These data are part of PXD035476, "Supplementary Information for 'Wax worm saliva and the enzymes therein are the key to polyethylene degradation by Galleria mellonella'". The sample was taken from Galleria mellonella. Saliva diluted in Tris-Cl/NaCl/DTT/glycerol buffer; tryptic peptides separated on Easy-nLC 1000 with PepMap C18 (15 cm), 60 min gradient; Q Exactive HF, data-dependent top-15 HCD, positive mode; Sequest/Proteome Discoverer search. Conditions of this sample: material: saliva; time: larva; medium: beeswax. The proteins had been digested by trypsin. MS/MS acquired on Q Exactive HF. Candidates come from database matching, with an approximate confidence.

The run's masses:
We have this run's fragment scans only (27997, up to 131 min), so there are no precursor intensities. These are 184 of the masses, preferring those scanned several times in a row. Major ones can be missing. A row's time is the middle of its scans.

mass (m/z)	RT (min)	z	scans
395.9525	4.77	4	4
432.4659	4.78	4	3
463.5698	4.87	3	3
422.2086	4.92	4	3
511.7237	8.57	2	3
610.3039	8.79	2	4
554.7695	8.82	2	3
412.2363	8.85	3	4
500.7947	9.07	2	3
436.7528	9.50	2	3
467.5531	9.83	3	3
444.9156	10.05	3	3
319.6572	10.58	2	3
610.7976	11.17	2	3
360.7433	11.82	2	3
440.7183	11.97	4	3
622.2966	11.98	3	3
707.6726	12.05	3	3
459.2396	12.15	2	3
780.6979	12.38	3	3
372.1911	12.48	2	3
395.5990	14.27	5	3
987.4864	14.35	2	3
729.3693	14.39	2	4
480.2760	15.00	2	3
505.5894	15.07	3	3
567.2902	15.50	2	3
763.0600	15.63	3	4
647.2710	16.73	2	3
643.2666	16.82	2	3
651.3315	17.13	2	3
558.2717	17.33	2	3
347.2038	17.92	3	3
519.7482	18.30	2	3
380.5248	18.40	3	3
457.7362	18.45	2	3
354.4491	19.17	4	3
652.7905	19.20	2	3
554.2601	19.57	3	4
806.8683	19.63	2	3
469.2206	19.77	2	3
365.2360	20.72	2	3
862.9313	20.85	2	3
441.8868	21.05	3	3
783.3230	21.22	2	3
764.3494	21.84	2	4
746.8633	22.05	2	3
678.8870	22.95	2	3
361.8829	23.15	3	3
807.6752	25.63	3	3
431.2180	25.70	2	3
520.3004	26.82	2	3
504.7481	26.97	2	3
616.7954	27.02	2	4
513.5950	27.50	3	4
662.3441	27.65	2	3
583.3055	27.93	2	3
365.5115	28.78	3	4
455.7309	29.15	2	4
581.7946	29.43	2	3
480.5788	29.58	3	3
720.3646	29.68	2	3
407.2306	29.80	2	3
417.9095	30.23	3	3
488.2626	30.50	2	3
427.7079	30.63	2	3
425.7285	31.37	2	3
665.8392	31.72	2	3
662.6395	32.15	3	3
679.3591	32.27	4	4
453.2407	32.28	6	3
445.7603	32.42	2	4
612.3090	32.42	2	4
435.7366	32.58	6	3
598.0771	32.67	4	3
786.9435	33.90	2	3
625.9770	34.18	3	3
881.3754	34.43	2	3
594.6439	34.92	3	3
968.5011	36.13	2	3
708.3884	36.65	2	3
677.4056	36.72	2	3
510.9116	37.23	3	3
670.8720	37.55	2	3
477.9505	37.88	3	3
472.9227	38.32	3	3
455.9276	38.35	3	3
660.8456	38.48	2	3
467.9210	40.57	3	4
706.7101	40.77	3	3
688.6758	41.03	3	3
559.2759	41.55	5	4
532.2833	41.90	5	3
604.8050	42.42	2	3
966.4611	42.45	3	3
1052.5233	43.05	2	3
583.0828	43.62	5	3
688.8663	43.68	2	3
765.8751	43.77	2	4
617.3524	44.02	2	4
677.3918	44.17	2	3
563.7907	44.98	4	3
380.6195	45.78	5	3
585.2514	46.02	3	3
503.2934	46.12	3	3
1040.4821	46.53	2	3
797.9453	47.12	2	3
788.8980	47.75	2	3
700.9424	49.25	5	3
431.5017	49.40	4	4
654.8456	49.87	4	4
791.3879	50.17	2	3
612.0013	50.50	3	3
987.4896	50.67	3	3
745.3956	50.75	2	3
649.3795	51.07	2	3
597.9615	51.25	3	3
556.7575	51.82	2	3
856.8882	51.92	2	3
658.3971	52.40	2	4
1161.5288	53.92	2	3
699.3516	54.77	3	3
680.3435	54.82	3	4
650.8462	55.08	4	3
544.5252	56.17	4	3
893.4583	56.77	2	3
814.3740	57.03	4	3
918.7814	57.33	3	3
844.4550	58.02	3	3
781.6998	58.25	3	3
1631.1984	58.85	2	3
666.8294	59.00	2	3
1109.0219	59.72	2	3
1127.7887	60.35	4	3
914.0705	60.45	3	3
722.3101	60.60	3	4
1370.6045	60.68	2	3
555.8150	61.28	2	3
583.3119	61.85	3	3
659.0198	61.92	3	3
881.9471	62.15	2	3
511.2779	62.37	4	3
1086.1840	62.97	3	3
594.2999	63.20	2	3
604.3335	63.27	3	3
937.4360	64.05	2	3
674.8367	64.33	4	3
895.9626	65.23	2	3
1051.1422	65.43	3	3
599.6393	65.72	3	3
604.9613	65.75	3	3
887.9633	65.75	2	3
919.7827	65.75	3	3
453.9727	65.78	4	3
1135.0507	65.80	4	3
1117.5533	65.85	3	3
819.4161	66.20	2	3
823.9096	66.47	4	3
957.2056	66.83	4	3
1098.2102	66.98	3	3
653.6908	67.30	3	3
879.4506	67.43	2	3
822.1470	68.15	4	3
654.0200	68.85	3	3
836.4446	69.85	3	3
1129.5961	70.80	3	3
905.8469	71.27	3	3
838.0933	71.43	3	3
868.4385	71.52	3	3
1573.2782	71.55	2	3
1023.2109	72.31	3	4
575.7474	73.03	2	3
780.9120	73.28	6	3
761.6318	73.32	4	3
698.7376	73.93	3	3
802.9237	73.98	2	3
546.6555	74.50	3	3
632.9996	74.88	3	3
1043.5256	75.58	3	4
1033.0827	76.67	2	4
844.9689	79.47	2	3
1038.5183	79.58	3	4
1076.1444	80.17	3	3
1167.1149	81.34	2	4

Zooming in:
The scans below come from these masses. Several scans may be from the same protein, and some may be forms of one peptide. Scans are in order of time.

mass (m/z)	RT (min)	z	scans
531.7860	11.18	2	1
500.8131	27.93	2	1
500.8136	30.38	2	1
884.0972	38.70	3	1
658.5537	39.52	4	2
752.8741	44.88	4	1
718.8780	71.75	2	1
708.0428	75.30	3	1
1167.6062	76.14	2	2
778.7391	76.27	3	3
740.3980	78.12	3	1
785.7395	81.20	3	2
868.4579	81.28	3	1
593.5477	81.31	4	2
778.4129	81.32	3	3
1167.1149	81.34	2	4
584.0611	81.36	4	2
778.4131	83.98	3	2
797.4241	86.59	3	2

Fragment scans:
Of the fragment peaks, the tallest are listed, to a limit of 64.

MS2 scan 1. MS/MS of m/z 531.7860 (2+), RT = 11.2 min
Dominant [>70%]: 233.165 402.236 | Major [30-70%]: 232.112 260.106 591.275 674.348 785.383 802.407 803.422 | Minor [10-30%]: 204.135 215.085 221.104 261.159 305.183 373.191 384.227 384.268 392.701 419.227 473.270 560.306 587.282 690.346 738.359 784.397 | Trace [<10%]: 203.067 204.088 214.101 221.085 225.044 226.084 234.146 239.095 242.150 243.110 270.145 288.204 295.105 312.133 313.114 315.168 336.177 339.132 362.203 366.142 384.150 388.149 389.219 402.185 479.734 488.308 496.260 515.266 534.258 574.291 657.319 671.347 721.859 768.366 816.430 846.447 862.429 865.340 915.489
What it could be:
* FLQNSAPTGK 0.99
Explained peaks:
ion	m/z
y2	204.135
a2	233.165
LQ internal	242.150
QN internal	243.110
b2	261.159
APT internal	270.145
y3	305.183
y4-H2O	384.227
b3	389.219
y8-H2O(2+)	392.701
y4	402.236
y5	473.270
y6	560.306
y7-NH3	657.319
y7	674.348
y8-H2O	784.397
y8-NH3	785.383
y8	802.407
y9	915.489

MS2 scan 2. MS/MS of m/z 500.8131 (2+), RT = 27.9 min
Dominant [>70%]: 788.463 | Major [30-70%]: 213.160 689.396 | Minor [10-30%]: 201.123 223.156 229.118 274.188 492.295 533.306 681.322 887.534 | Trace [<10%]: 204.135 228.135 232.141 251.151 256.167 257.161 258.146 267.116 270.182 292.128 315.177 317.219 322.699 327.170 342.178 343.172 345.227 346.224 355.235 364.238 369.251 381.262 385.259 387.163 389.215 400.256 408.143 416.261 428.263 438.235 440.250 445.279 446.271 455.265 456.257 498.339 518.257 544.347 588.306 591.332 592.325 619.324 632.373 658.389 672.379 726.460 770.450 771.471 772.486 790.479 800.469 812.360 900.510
What it could be:
* IVVGVSTIGR 0.99
Explained peaks:
ion	m/z
b2	213.160
y2	232.141
VVG internal	256.167
y3	345.227
VVGV internal	355.235
b4	369.251
y4-H2O	428.263
y4	446.271
parent-NH3(2+)	492.295
y5	533.306
y6	632.373
y7	689.396
y8-H2O	770.450
y8	788.463
y9	887.534

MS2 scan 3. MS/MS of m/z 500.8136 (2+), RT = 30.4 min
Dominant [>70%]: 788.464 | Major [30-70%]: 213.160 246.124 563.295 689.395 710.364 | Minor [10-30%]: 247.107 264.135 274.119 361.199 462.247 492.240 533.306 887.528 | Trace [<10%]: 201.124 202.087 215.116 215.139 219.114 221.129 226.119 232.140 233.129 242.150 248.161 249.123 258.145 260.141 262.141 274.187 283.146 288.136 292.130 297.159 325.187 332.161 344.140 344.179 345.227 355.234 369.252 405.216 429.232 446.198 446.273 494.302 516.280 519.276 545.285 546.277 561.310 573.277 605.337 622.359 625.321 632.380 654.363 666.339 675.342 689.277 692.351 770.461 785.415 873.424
Same precursor as scan 2, but 2 min later. Recurring here: scan 2's y2, y3, y4, y5, y6, y7, y8 and y9.
What it could be:
* IVVGVSTIGR 0.99
Explained peaks:
ion	m/z
b2	213.160
y2-NH3	215.116
y2	232.140
y3	345.227
VVGV internal	355.234
b4	369.252
y4	446.273
y5-NH3	516.280
y5	533.306
y6	632.380
y7	689.395
y8-H2O	770.461
y8	788.464
y9	887.528
Further peaks fit a co-eluting peptide: QYFTTWR [z=2] - b2 292.130, y2 361.199, y3 462.247, y4 563.295, y5 710.364, y6 873.424

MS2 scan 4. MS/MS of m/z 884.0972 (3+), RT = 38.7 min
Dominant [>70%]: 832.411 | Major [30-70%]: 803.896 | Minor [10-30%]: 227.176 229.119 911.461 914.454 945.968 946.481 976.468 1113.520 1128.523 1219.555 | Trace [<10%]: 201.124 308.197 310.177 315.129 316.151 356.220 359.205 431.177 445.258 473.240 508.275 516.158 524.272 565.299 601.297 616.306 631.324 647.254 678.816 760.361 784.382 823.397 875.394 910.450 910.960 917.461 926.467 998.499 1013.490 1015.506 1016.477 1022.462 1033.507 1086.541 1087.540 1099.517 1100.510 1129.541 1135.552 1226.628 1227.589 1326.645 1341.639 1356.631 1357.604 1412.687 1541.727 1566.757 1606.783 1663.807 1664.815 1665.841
What it could be:
* LDSDSEIAGVPPLHADGPGE[Carbamidomethyl]AGPYTK 0.60
* LDSDSEIAGVPPLHAD[Carbamidomethyl]GPGEAGPYTK 0.10
Explained peaks for the leading candidate:
ion	m/z
a2	201.124
b2	229.119
PPL internal	308.197
GE[Carbamidomethyl]A internal	315.129
b3	316.151
b4	431.177
PPLH internal	445.258
y4	508.275
y5	565.299
PPLHAD internal	631.324
b6	647.254
y13(2+)	678.816
y16-H2O(2+)	823.397
y16(2+)	832.411
y18(2+)	910.450
y18(2+) iso1	910.960
y18(2+) iso2	911.461
y19(2+)	945.968
y9	976.468
y10-NH3	1016.477
y10	1033.507
y12	1219.555
y13	1356.631
y15	1566.757
y16	1663.807
y16 iso1	1664.815

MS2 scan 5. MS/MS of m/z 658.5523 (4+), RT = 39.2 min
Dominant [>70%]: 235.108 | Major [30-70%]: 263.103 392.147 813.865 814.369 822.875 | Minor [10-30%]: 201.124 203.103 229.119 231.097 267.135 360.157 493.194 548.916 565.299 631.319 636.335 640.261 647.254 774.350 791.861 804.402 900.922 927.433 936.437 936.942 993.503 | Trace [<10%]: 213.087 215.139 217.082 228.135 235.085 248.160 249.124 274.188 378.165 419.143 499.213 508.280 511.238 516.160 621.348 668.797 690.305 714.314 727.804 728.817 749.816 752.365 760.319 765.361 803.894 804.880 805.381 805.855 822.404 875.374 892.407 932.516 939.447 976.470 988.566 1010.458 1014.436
What it could be:
* LDSDSEIAGVPPLHADGPGEAGPYTK with a calcium ion in place of two protons (+37.947 Da); the site is not settled 0.40
Explained peaks:
ion	m/z
a2	201.124
AGV internal	228.135
b2	229.119
y2	248.160
SDSE internal	419.143
y4	508.280
y16(3+)	548.916
y5	565.299
y6	636.335
b6	647.254
y15(2+)	774.350
y8-H2O	804.402
y8-NH3	805.381
y16-H2O(2+)	813.865
y16-NH3(2+)	814.369
y8	822.404
y16(2+)	822.875
y18-NH3(2+)	892.407
y18(2+)	900.922
y19-H2O(2+)	927.433
y19(2+)	936.437
y19(2+) iso1	936.942
y10	976.470

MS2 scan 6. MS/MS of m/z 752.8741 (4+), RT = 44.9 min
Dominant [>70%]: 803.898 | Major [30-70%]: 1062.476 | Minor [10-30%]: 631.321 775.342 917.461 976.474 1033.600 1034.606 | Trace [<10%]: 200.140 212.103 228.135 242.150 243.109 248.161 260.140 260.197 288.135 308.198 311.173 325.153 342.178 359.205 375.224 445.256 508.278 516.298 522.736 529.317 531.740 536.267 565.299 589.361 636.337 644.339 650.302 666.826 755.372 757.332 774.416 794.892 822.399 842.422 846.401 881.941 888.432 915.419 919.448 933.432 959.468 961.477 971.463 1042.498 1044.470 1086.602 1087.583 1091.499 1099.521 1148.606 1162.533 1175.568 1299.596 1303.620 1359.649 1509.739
What it could be:
* TWKLDSDSEIAGVPPLHADGPGEAGPYTK 0.99
Explained peaks:
ion	m/z
GPG internal	212.103
IAG internal	242.150
y2	248.161
a2	260.140
b2	288.135
PPL internal	308.198
PPLH internal	445.256
y4	508.278
b9-H2O(2+)	522.736
b4	529.317
b9(2+)	531.740
y16(3+)	536.267
y5	565.299
PPLHAD internal	631.321
y6	636.337
b5	644.339
y13(2+)	650.302
y15(2+)	755.372
y16-H2O(2+)	794.892
y16(2+)	803.898
y8	822.399
b7	846.401
y18(2+)	881.941
b8-H2O	915.419
y19(2+)	917.461
y9	919.448
b8	933.432
y10	976.474
b9-H2O	1044.470
b9	1062.476
y11	1091.499
y12	1162.533
b10	1175.568
y13	1299.596
b12	1303.620
y15	1509.739
Further peaks fit a co-eluting peptide: LNNQPFTVTIDIK [z=2] - b2 228.135, y2 260.197, b3 342.178, y3 375.224, y5 589.361, y9 1033.600

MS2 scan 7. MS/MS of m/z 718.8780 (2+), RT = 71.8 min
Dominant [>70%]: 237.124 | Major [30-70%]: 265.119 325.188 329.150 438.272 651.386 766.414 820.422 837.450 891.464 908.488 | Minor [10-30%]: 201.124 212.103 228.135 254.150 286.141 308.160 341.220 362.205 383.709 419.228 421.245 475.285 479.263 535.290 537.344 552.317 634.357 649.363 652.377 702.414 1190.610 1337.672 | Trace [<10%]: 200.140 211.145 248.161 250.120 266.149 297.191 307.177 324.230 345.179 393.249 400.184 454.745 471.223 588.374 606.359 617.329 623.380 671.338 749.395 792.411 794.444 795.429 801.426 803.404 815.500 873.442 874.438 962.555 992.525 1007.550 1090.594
What it could be:
* NPLLNVDAAVTYF 0.99
Explained peaks:
ion	m/z
LN-CO internal	200.140
VT internal	201.124
PL internal	211.145
b2	212.103
LN internal	228.135
TY-CO internal	237.124
TY internal	265.119
VDA internal	286.141
a3	297.191
b3-H2O	307.177
b3-NH3	308.160
PLL internal	324.230
b3	325.188
y2	329.150
LLN internal	341.220
NVDA internal	400.184
b4-NH3	421.245
b4	438.272
b5-NH3	535.290
PLLNV internal	537.344
b5	552.317
b6-NH3	634.357
b6	651.386
y6	671.338
b7-NH3	749.395
b7	766.414
b8-NH3	820.422
b8	837.450
b9-NH3	891.464
b9	908.488
b10	1007.550
b11-H2O	1090.594

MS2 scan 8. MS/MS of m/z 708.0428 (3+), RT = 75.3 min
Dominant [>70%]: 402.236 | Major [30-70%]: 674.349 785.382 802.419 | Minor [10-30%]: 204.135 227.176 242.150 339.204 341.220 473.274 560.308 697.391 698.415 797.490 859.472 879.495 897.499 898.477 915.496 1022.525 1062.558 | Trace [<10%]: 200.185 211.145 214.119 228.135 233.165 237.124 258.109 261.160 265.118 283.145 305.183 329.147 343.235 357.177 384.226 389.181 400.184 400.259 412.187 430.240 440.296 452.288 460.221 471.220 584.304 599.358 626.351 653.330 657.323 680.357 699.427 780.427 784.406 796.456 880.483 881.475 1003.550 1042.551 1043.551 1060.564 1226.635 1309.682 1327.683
Against scan 1, the neutral mass is about 1059.55 Da heavier. Recurring here: that scan's y2, y3, y4, y5, y6, y7, y8 and y9.
What it could be:
* LLNVDAAVTYFLQNSAPTGK 0.99
Explained peaks:
ion	m/z
y2	204.135
NV internal	214.119
b2	227.176
y5-H2O(2+)	228.135
FL-CO internal	233.165
TY-CO internal	237.124
LQ internal	242.150
DAA internal	258.109
FL internal	261.160
TY internal	265.118
y3	305.183
NVD internal	329.147
b3	341.220
VDAA internal	357.177
y4-H2O	384.226
NVDA internal	400.184
y4	402.236
TYF internal	412.187
y5	473.274
y6	560.308
b6	626.351
y7-NH3	657.323
y7	674.349
b7-NH3	680.357
b7	697.391
y15(2+)	784.406
y8-NH3	785.382
b8	796.456
y8	802.419
b9-H2O	879.495
b9-NH3	880.483
b9	897.499
y9-NH3	898.477
y9	915.496
b10-H2O	1042.551
b10-NH3	1043.551
b10	1060.564
y10	1062.558

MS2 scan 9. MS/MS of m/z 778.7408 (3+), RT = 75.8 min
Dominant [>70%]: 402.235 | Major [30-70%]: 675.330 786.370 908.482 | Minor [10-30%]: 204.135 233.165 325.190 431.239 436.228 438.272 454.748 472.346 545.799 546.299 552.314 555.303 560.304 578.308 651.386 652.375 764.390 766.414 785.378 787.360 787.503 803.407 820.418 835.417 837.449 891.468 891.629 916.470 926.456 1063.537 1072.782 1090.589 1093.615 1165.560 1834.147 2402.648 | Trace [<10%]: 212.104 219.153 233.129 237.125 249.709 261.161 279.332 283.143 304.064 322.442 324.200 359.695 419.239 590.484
Against scan 8, the neutral mass is about 212.09 Da heavier. Recurring here: that scan's y2, y4 and y6.
What it could be:
* NPLLNVDAAVTYFLQN[Deamidated]SAPTGK 0.99
Explained peaks:
ion	m/z
y2	204.135
b2	212.104
FL-CO internal	233.165
FL internal	261.161
b3	325.190
y4	402.235
b4	438.272
b5	552.314
y6	560.304
b6	651.386
y7	675.330
b7	766.414
y8-H2O	785.378
y8-NH3	786.370
b8-NH3	820.418
b8	837.449
b9-NH3	891.468
b9	908.482
y9	916.470
y10	1063.537
b11-H2O	1090.589

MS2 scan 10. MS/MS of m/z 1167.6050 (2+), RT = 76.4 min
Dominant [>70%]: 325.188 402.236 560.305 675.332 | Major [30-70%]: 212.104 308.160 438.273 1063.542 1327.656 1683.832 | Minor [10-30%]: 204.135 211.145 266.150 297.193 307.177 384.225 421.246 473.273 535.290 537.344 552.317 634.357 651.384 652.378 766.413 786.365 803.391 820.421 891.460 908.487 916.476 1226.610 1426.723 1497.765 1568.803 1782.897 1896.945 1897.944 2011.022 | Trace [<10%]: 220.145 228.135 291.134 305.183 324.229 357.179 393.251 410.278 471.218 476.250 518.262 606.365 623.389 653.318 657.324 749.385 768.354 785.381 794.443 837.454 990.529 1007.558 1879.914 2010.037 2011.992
Same neutral mass as scan 9, in a different charge state. The peaks in common include scan 9's b8, b9, y2, y4, y6, y7, y9 and y10.
What it could be:
* NPLLNVDAAVTYFLQN[Deamidated]SAPTGK 0.99
Explained peaks:
ion	m/z
y2	204.135
PL internal	211.145
b2	212.104
LN internal	228.135
a3	297.193
y3	305.183
b3-H2O	307.177
b3-NH3	308.160
PLL internal	324.229
b3	325.188
LQN[Deamidated] internal	357.179
y4-H2O	384.225
y4	402.236
a4	410.278
b4-NH3	421.246
b4	438.273
y5	473.273
b5-NH3	535.290
PLLNV internal	537.344
b5	552.317
y6	560.305
a6	623.389
b6-NH3	634.357
b6	651.384
y7-H2O	657.324
y7	675.332
y14(2+)	749.385
b7	766.413
y8-H2O	785.381
y8-NH3	786.365
y8	803.391
b8-NH3	820.421
b8	837.454
b9-NH3	891.460
b9	908.487
y9	916.476
b10-NH3	990.529
b10	1007.558
y10	1063.542
y11	1226.610
y12	1327.656
y13	1426.723
y14	1497.765
y15	1568.803
y16	1683.832
y17	1782.897
y18-NH3	1879.914
y18	1896.945
y18 iso1	1897.944
y19	2010.037

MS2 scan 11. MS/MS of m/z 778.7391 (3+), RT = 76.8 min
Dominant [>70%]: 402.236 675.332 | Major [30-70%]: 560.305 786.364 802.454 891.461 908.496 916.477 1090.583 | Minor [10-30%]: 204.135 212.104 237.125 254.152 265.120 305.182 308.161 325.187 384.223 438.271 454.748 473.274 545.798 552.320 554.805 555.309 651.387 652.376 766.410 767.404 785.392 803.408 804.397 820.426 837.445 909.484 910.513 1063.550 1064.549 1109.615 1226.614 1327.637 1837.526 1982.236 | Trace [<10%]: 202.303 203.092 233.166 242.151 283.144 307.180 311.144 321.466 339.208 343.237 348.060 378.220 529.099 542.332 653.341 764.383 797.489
The same neutral mass as scan 10, in a different charge state and at about the same time. The peaks in common include scan 10's y3, y4, y5, y6, y7, y9, y10 and y11.
What it could be:
* NPLLNVDAAVTYFLQN[Deamidated]SAPTGK 0.99
Explained peaks:
ion	m/z
y2	204.135
b2	212.104
TY-CO internal	237.125
LQ internal	242.151
TY internal	265.120
y3	305.182
b3-H2O	307.180
b3-NH3	308.161
b3	325.187
y4-H2O	384.223
y4	402.236
b4	438.271
y5	473.274
b5	552.320
y6	560.305
b6	651.387
y7	675.332
b7	766.410
y8-H2O	785.392
y8-NH3	786.364
b8-NH3	820.426
b8	837.445
b9-NH3	891.461
b9	908.496
y9	916.477
y10	1063.550
y10 iso1	1064.549
b11-H2O	1090.583
y11	1226.614

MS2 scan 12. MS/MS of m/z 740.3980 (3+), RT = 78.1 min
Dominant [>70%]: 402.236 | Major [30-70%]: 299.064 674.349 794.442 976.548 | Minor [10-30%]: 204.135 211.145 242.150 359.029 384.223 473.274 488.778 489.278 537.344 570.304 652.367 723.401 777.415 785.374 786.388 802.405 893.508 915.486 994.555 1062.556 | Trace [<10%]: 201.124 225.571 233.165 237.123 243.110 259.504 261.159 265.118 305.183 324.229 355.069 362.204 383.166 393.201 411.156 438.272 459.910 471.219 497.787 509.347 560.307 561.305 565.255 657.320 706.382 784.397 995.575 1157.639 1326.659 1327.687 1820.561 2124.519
Compared with scan 8, this peptide measures about 97.07 Da heavier. Shared peaks include scan 8's y4, y5, y6, y7, y8, y9, y10 and y15(2+). Shifted by that mass: that scan's b6 to 723.401 (b7 here), b7 to 794.442 (b8 here), b8 to 893.508 (b9 here), b9 to 994.555 (b10 here), b10 to 1157.639 (b11 here).
What it could be:
* PLLNVDAAVTYFLQNSAPTGK 0.99
Explained peaks:
ion	m/z
VT internal	201.124
y2	204.135
b2	211.145
FL-CO internal	233.165
TY-CO internal	237.123
LQ internal	242.150
QN internal	243.110
FL internal	261.159
TY internal	265.118
y3	305.183
b3	324.229
y4-H2O	384.223
y4	402.236
b4	438.272
y5	473.274
a5	509.347
b5	537.344
y6	560.307
b6	652.367
y7-NH3	657.320
y7	674.349
b7-NH3	706.382
b7	723.401
b8-NH3	777.415
y15(2+)	784.397
y8-NH3	785.374
b8	794.442
y8	802.405
b9	893.508
y9	915.486
b10-H2O	976.548
b10	994.555
y10	1062.556
b11	1157.639
y12	1326.659

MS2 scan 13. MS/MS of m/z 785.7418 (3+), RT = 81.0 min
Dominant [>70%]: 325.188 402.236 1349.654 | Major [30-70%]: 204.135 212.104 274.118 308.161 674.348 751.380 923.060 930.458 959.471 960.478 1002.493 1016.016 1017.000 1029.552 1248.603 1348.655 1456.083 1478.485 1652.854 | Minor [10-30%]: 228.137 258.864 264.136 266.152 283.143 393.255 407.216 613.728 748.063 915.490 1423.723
What it could be:
* NPLLNVDAAVTYFLQNSAPTGK and a sodium ion in place of a proton (+21.982 Da), position not fixed by the fragments 0.40
Explained peaks:
ion	m/z
y2	204.135
b2	212.104
y5-H2O(2+)	228.137
b3-NH3	308.161
b3	325.188
y4	402.236
y7	674.348
y9	915.490
y18(2+)	959.471
y19(2+)	1016.016

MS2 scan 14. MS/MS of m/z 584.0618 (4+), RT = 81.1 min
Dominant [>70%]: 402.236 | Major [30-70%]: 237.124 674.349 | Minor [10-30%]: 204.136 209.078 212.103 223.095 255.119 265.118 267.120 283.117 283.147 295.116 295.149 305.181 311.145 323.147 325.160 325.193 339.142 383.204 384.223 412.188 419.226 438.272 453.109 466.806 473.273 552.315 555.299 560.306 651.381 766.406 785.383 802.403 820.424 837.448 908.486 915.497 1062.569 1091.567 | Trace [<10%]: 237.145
Compared with scan 10, this peptide measures about 0.98 Da lighter. The peaks in common include scan 10's b7, b8, b9, y2, y3, y4, y5 and y6. Shifted by that mass: that scan's y7 to 674.349, y8 to 802.403, y9 to 915.497, y10 to 1062.569.
What it could be:
* NPLLNVDAAVTYFLQNSAPTGK 0.99
Explained peaks:
ion	m/z
y2	204.136
b2	212.103
TY-CO internal	237.124
TY internal	265.118
y3	305.181
b3	325.193
y4-H2O	384.223
y4	402.236
TYF internal	412.188
b4	438.272
y5	473.273
b5	552.315
y6	560.306
b6	651.381
y7	674.349
b7	766.406
y8-NH3	785.383
y8	802.403
b8-NH3	820.424
b8	837.448
b9	908.486
y9	915.497
y10	1062.569
b11-NH3	1091.567

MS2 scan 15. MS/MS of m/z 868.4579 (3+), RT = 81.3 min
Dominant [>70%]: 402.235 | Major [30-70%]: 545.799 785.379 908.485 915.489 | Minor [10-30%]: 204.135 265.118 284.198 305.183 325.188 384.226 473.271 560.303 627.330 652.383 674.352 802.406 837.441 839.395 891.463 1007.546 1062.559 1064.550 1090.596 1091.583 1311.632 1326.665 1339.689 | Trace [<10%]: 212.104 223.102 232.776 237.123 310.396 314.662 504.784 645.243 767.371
Relative to scan 14, the neutral mass is about 270.13 Da heavier. Shared peaks include that scan's y3, y4, y5, y6, y7, y8, y9 and y10.
What it could be:
* NRNPLLNVDAAVTYFLQNSAPTGK 0.90
Explained peaks:
ion	m/z
y2	204.135
NP internal	212.104
TY-CO internal	237.123
TY internal	265.118
y3	305.183
NPL internal	325.188
y4-H2O	384.226
y4	402.235
y5	473.271
y6	560.303
y7	674.352
y8-NH3	785.379
y8	802.406
y17(2+)	891.463
y9	915.489
y10	1062.559
y12	1326.665

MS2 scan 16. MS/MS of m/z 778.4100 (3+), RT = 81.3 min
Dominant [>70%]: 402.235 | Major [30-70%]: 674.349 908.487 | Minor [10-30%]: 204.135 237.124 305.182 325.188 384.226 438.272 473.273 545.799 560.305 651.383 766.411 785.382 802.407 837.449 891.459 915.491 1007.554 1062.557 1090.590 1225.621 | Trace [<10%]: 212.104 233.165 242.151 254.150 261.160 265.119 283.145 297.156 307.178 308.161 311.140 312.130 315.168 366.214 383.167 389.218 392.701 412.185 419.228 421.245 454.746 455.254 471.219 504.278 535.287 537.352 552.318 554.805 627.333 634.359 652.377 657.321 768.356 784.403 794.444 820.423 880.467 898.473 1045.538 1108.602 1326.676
Same neutral mass as scan 14, at another charge and at about the same time. Recurring here: that scan's y3, y4, y5, y6, y7, y8, y9 and y10.
What it could be:
* NPLLNVDAAVTYFLQNSAPTGK 0.99
Explained peaks:
ion	m/z
y2	204.135
b2	212.104
FL-CO internal	233.165
TY-CO internal	237.124
LQ internal	242.151
FL internal	261.160
TY internal	265.119
YF-CO internal	283.145
y3	305.182
b3-H2O	307.178
b3-NH3	308.161
YF internal	311.140
b3	325.188
y4-H2O	384.226
FLQ internal	389.218
y8-H2O(2+)	392.701
y4	402.235
TYF internal	412.185
b4-NH3	421.245
b4	438.272
y5	473.273
b5-NH3	535.287
b5	552.318
y6	560.305
b6-NH3	634.359
b6	651.383
y7-NH3	657.321
y7	674.349
b7	766.411
y8-NH3	785.382
y8	802.407
b8-NH3	820.423
b8	837.449
y17(2+)	891.459
y9-NH3	898.473
b9	908.487
y9	915.491
b10	1007.554
y10-NH3	1045.538
y10	1062.557
b11-H2O	1090.590
b11	1108.602
y11	1225.621
y12	1326.676

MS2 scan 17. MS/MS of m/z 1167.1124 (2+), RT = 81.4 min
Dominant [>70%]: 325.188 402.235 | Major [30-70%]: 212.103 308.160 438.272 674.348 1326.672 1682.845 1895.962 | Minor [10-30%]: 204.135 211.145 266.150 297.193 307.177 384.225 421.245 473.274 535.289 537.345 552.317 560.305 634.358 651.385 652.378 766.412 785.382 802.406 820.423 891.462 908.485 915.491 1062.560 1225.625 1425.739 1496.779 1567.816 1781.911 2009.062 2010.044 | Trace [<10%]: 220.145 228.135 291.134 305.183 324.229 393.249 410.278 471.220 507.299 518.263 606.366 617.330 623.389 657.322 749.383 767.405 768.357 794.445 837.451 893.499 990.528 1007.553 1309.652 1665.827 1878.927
The same neutral mass as scan 16, in a different charge state and at about the same time. Shared peaks include that scan's y6, y7, y8, y9, y10, y11, y12 and y17(2+).
What it could be:
* NPLLNVDAAVTYFLQNSAPTGK 0.99
Explained peaks:
ion	m/z
y2	204.135
PL internal	211.145
b2	212.103
LN internal	228.135
a3	297.193
y3	305.183
b3-H2O	307.177
b3-NH3	308.160
PLL internal	324.229
b3	325.188
y4-H2O	384.225
y4	402.235
a4	410.278
b4-NH3	421.245
b4	438.272
y5	473.274
b5-NH3	535.289
b5	552.317
y6	560.305
a6	623.389
b6-NH3	634.358
b6	651.385
y7-NH3	657.322
y7	674.348
b7-NH3	749.383
b7	766.412
y8-NH3	785.382
y8	802.406
b8-NH3	820.423
b8	837.451
y17(2+)	891.462
b9	908.485
y9	915.491
b10-NH3	990.528
b10	1007.553
y10	1062.560
y11	1225.625
y12-NH3	1309.652
y12	1326.672
y13	1425.739
y14	1496.779
y15	1567.816
y16-NH3	1665.827
y16	1682.845
y17	1781.911
y18-NH3	1878.927
y18	1895.962

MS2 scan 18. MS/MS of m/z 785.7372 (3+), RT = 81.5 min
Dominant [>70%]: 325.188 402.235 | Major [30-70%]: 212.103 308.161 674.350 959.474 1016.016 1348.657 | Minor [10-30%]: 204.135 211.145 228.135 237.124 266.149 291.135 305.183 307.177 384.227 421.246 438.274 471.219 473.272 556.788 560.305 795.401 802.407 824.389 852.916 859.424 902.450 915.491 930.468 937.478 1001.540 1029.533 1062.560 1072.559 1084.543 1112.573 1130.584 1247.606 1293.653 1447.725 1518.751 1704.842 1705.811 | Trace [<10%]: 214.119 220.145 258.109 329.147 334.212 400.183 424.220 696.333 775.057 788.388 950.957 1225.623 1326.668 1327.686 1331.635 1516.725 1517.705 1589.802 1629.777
Compared with scan 14, this peptide measures about 21.97 Da heavier. The peaks in common include scan 14's y3, y4, y5, y6, y7, y8, y9 and y10. Moved by the same mass: that scan's b7 to 788.388, b8 to 859.424, b9 to 930.468.
What it could be:
* NPLLNVDAAVTYFLQNSAPTGK and a sodium ion in place of a proton (+21.982 Da), position not fixed by the fragments 0.90
Explained peaks:
ion	m/z
y2	204.135
PL internal	211.145
b2	212.103
NV internal	214.119
y5-H2O(2+)	228.135
y3	305.183
b3-H2O	307.177
b3-NH3	308.161
b3	325.188
y4-H2O	384.227
y4	402.235
b4-NH3	421.246
b4	438.274
y5	473.272
y6	560.305
y7	674.350
b7	788.388
y8	802.407
y16(2+)	852.916
b8	859.424
y17(2+)	902.450
y9	915.491
b9	930.468
y18-NH3(2+)	950.957
y18(2+)	959.474
a10	1001.540
y19(2+)	1016.016
b10	1029.533
y10	1062.560
y20(2+)	1072.559
b11-H2O	1112.573
b11	1130.584
y11	1225.623
b12	1293.653
y12	1326.668

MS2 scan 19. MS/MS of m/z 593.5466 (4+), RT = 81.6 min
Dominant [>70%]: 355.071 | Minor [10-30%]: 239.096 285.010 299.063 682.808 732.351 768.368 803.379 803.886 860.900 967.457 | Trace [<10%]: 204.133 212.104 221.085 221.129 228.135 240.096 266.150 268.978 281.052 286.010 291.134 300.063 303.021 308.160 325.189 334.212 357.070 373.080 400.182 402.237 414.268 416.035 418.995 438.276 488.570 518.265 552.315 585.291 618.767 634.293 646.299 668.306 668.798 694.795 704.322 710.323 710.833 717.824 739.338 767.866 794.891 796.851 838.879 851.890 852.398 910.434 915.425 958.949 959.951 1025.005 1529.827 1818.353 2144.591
What it could be: unknown

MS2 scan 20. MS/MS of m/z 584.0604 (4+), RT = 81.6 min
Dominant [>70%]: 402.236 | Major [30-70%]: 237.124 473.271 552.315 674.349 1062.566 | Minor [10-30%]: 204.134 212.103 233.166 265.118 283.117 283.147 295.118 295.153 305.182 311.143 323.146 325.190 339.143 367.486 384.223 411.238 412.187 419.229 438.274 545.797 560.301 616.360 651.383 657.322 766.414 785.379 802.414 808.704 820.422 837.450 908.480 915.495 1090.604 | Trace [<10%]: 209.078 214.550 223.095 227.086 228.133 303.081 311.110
The same neutral mass as scan 17, in a different charge state and at about the same time. The peaks in common include scan 17's y3, y4, y5, y6, y7, y8, y9 and y10.
What it could be:
* NPLLNVDAAVTYFLQNSAPTGK 0.99
Explained peaks:
ion	m/z
y2	204.134
b2	212.103
y5-H2O(2+)	228.133
TY-CO internal	237.124
TY internal	265.118
y3	305.182
b3	325.190
y4-H2O	384.223
y4	402.236
TYF internal	412.187
b4	438.274
y5	473.271
b5	552.315
y6	560.301
b6	651.383
y7-NH3	657.322
y7	674.349
b7	766.414
y8-NH3	785.379
y8	802.414
b8-NH3	820.422
b8	837.450
b9	908.480
y9	915.495
y10	1062.566
b11-H2O	1090.604

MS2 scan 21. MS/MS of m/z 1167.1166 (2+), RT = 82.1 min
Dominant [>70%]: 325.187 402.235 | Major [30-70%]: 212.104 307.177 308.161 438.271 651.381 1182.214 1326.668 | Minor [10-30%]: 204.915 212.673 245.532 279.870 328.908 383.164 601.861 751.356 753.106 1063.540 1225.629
The same neutral mass as scan 14, at another charge. The peaks in common include that scan's b2, b3, b4, b6 and y4.
What it could be:
* NPLLNVDAAVTYFLQNSAPTGK 0.90
Explained peaks:
ion	m/z
b2	212.104
b3-H2O	307.177
b3-NH3	308.161
b3	325.187
y4	402.235
b4	438.271
b6	651.381
y11	1225.629
y12	1326.668

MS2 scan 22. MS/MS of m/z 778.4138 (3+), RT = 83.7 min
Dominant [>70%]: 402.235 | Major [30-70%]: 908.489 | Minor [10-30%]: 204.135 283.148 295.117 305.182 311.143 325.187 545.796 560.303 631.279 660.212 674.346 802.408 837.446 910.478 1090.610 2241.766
The same neutral mass as scan 14, at another charge, but 3 min later. The peaks in common include scan 14's b8, b9, y2, y3, y4, y6, y7 and y8.
What it could be:
* NPLLNVDAAVTYFLQNSAPTGK 0.90
Explained peaks:
ion	m/z
y2	204.135
y3	305.182
b3	325.187
y4	402.235
y6	560.303
y7	674.346
y8	802.408
b8	837.446
b9	908.489

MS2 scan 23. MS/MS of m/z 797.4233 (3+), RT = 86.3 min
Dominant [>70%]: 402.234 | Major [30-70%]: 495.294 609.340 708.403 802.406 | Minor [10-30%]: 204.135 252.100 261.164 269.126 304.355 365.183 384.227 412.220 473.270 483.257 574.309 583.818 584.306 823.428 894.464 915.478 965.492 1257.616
Relative to scan 22, this peptide measures about 57.03 Da heavier. The peaks in common include scan 22's y2, y4 and y8. Moved by the same mass: scan 22's b8 to 894.464.
What it could be:
* [Carbamidomethyl]-NPLLNVDAAVTYFLQNSAPTGK 0.70
Explained peaks:
ion	m/z
y2	204.135
b2-NH3	252.100
b2	269.126
b3-NH3	365.183
y4-H2O	384.227
y4	402.234
y5	473.270
b4	495.294
b5	609.340
b6	708.403
y8	802.406
b7	823.428
b8	894.464
y9	915.478
b9	965.492

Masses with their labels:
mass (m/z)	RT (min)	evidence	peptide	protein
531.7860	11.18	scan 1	FLQNSAPTGK	Chitinase-like protein EN03 isoform X1 (A0A6J1X3D8)
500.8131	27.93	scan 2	IVVGVSTIGR	Chitinase-like protein EN03 isoform X1 (A0A6J1X3D8)
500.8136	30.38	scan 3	IVVGVSTIGR	Chitinase-like protein EN03 isoform X1 (A0A6J1X3D8)
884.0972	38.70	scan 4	LDSDSEIAGVPPLHADGPGE[Carbamidomethyl]AGPYTK (uncertain)	Chitinase-like protein EN03 isoform X1 (A0A6J1X3D8), if the peptide is right
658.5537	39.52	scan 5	LDSDSEIAGVPPLHADGPGEAGPYTK plus a calcium ion in place of two protons (+37.947 Da), site not determined (only a guess)	Chitinase-like protein EN03 isoform X1 (A0A6J1X3D8), if the peptide is right
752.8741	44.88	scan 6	TWKLDSDSEIAGVPPLHADGPGEAGPYTK	Chitinase-like protein EN03 isoform X1 (A0A6J1X3D8)
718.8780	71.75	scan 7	NPLLNVDAAVTYF	Chitinase-like protein EN03 isoform X1 (A0A6J1X3D8)
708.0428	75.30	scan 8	LLNVDAAVTYFLQNSAPTGK	Chitinase-like protein EN03 isoform X1 (A0A6J1X3D8)
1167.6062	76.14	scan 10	NPLLNVDAAVTYFLQN[Deamidated]SAPTGK	Chitinase-like protein EN03 isoform X1 (A0A6J1X3D8)
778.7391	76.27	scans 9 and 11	NPLLNVDAAVTYFLQN[Deamidated]SAPTGK	Chitinase-like protein EN03 isoform X1 (A0A6J1X3D8)
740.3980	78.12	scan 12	PLLNVDAAVTYFLQNSAPTGK	Chitinase-like protein EN03 isoform X1 (A0A6J1X3D8)
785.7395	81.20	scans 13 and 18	NPLLNVDAAVTYFLQNSAPTGK, carrying a sodium ion in place of a proton (+21.982 Da) at an undetermined site	Chitinase-like protein EN03 isoform X1 (A0A6J1X3D8)
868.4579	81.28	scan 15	NRNPLLNVDAAVTYFLQNSAPTGK	Chitinase-like protein EN03 isoform X1 (A0A6J1X3D8)
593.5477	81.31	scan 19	unknown	-
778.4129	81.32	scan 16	NPLLNVDAAVTYFLQNSAPTGK	Chitinase-like protein EN03 isoform X1 (A0A6J1X3D8)
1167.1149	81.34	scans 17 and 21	NPLLNVDAAVTYFLQNSAPTGK	Chitinase-like protein EN03 isoform X1 (A0A6J1X3D8)
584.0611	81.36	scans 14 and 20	NPLLNVDAAVTYFLQNSAPTGK	Chitinase-like protein EN03 isoform X1 (A0A6J1X3D8)
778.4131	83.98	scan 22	NPLLNVDAAVTYFLQNSAPTGK	Chitinase-like protein EN03 isoform X1 (A0A6J1X3D8)
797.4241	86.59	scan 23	[Carbamidomethyl]-NPLLNVDAAVTYFLQNSAPTGK (uncertain)	Chitinase-like protein EN03 isoform X1 (A0A6J1X3D8), if the peptide is right

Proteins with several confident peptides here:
- Scans 1, 2, 3, 6, 7, 8, 9, 10, 11, 12, 14, 15, 16, 17, 18, 20, 21 and 22: 8 peptides of Chitinase-like protein EN03 isoform X1 (LOC113519442, A0A6J1X3D8). These scans cover residues 273-335 of its 443 residues. Scans 4, 5, 13 and 23 may belong here too.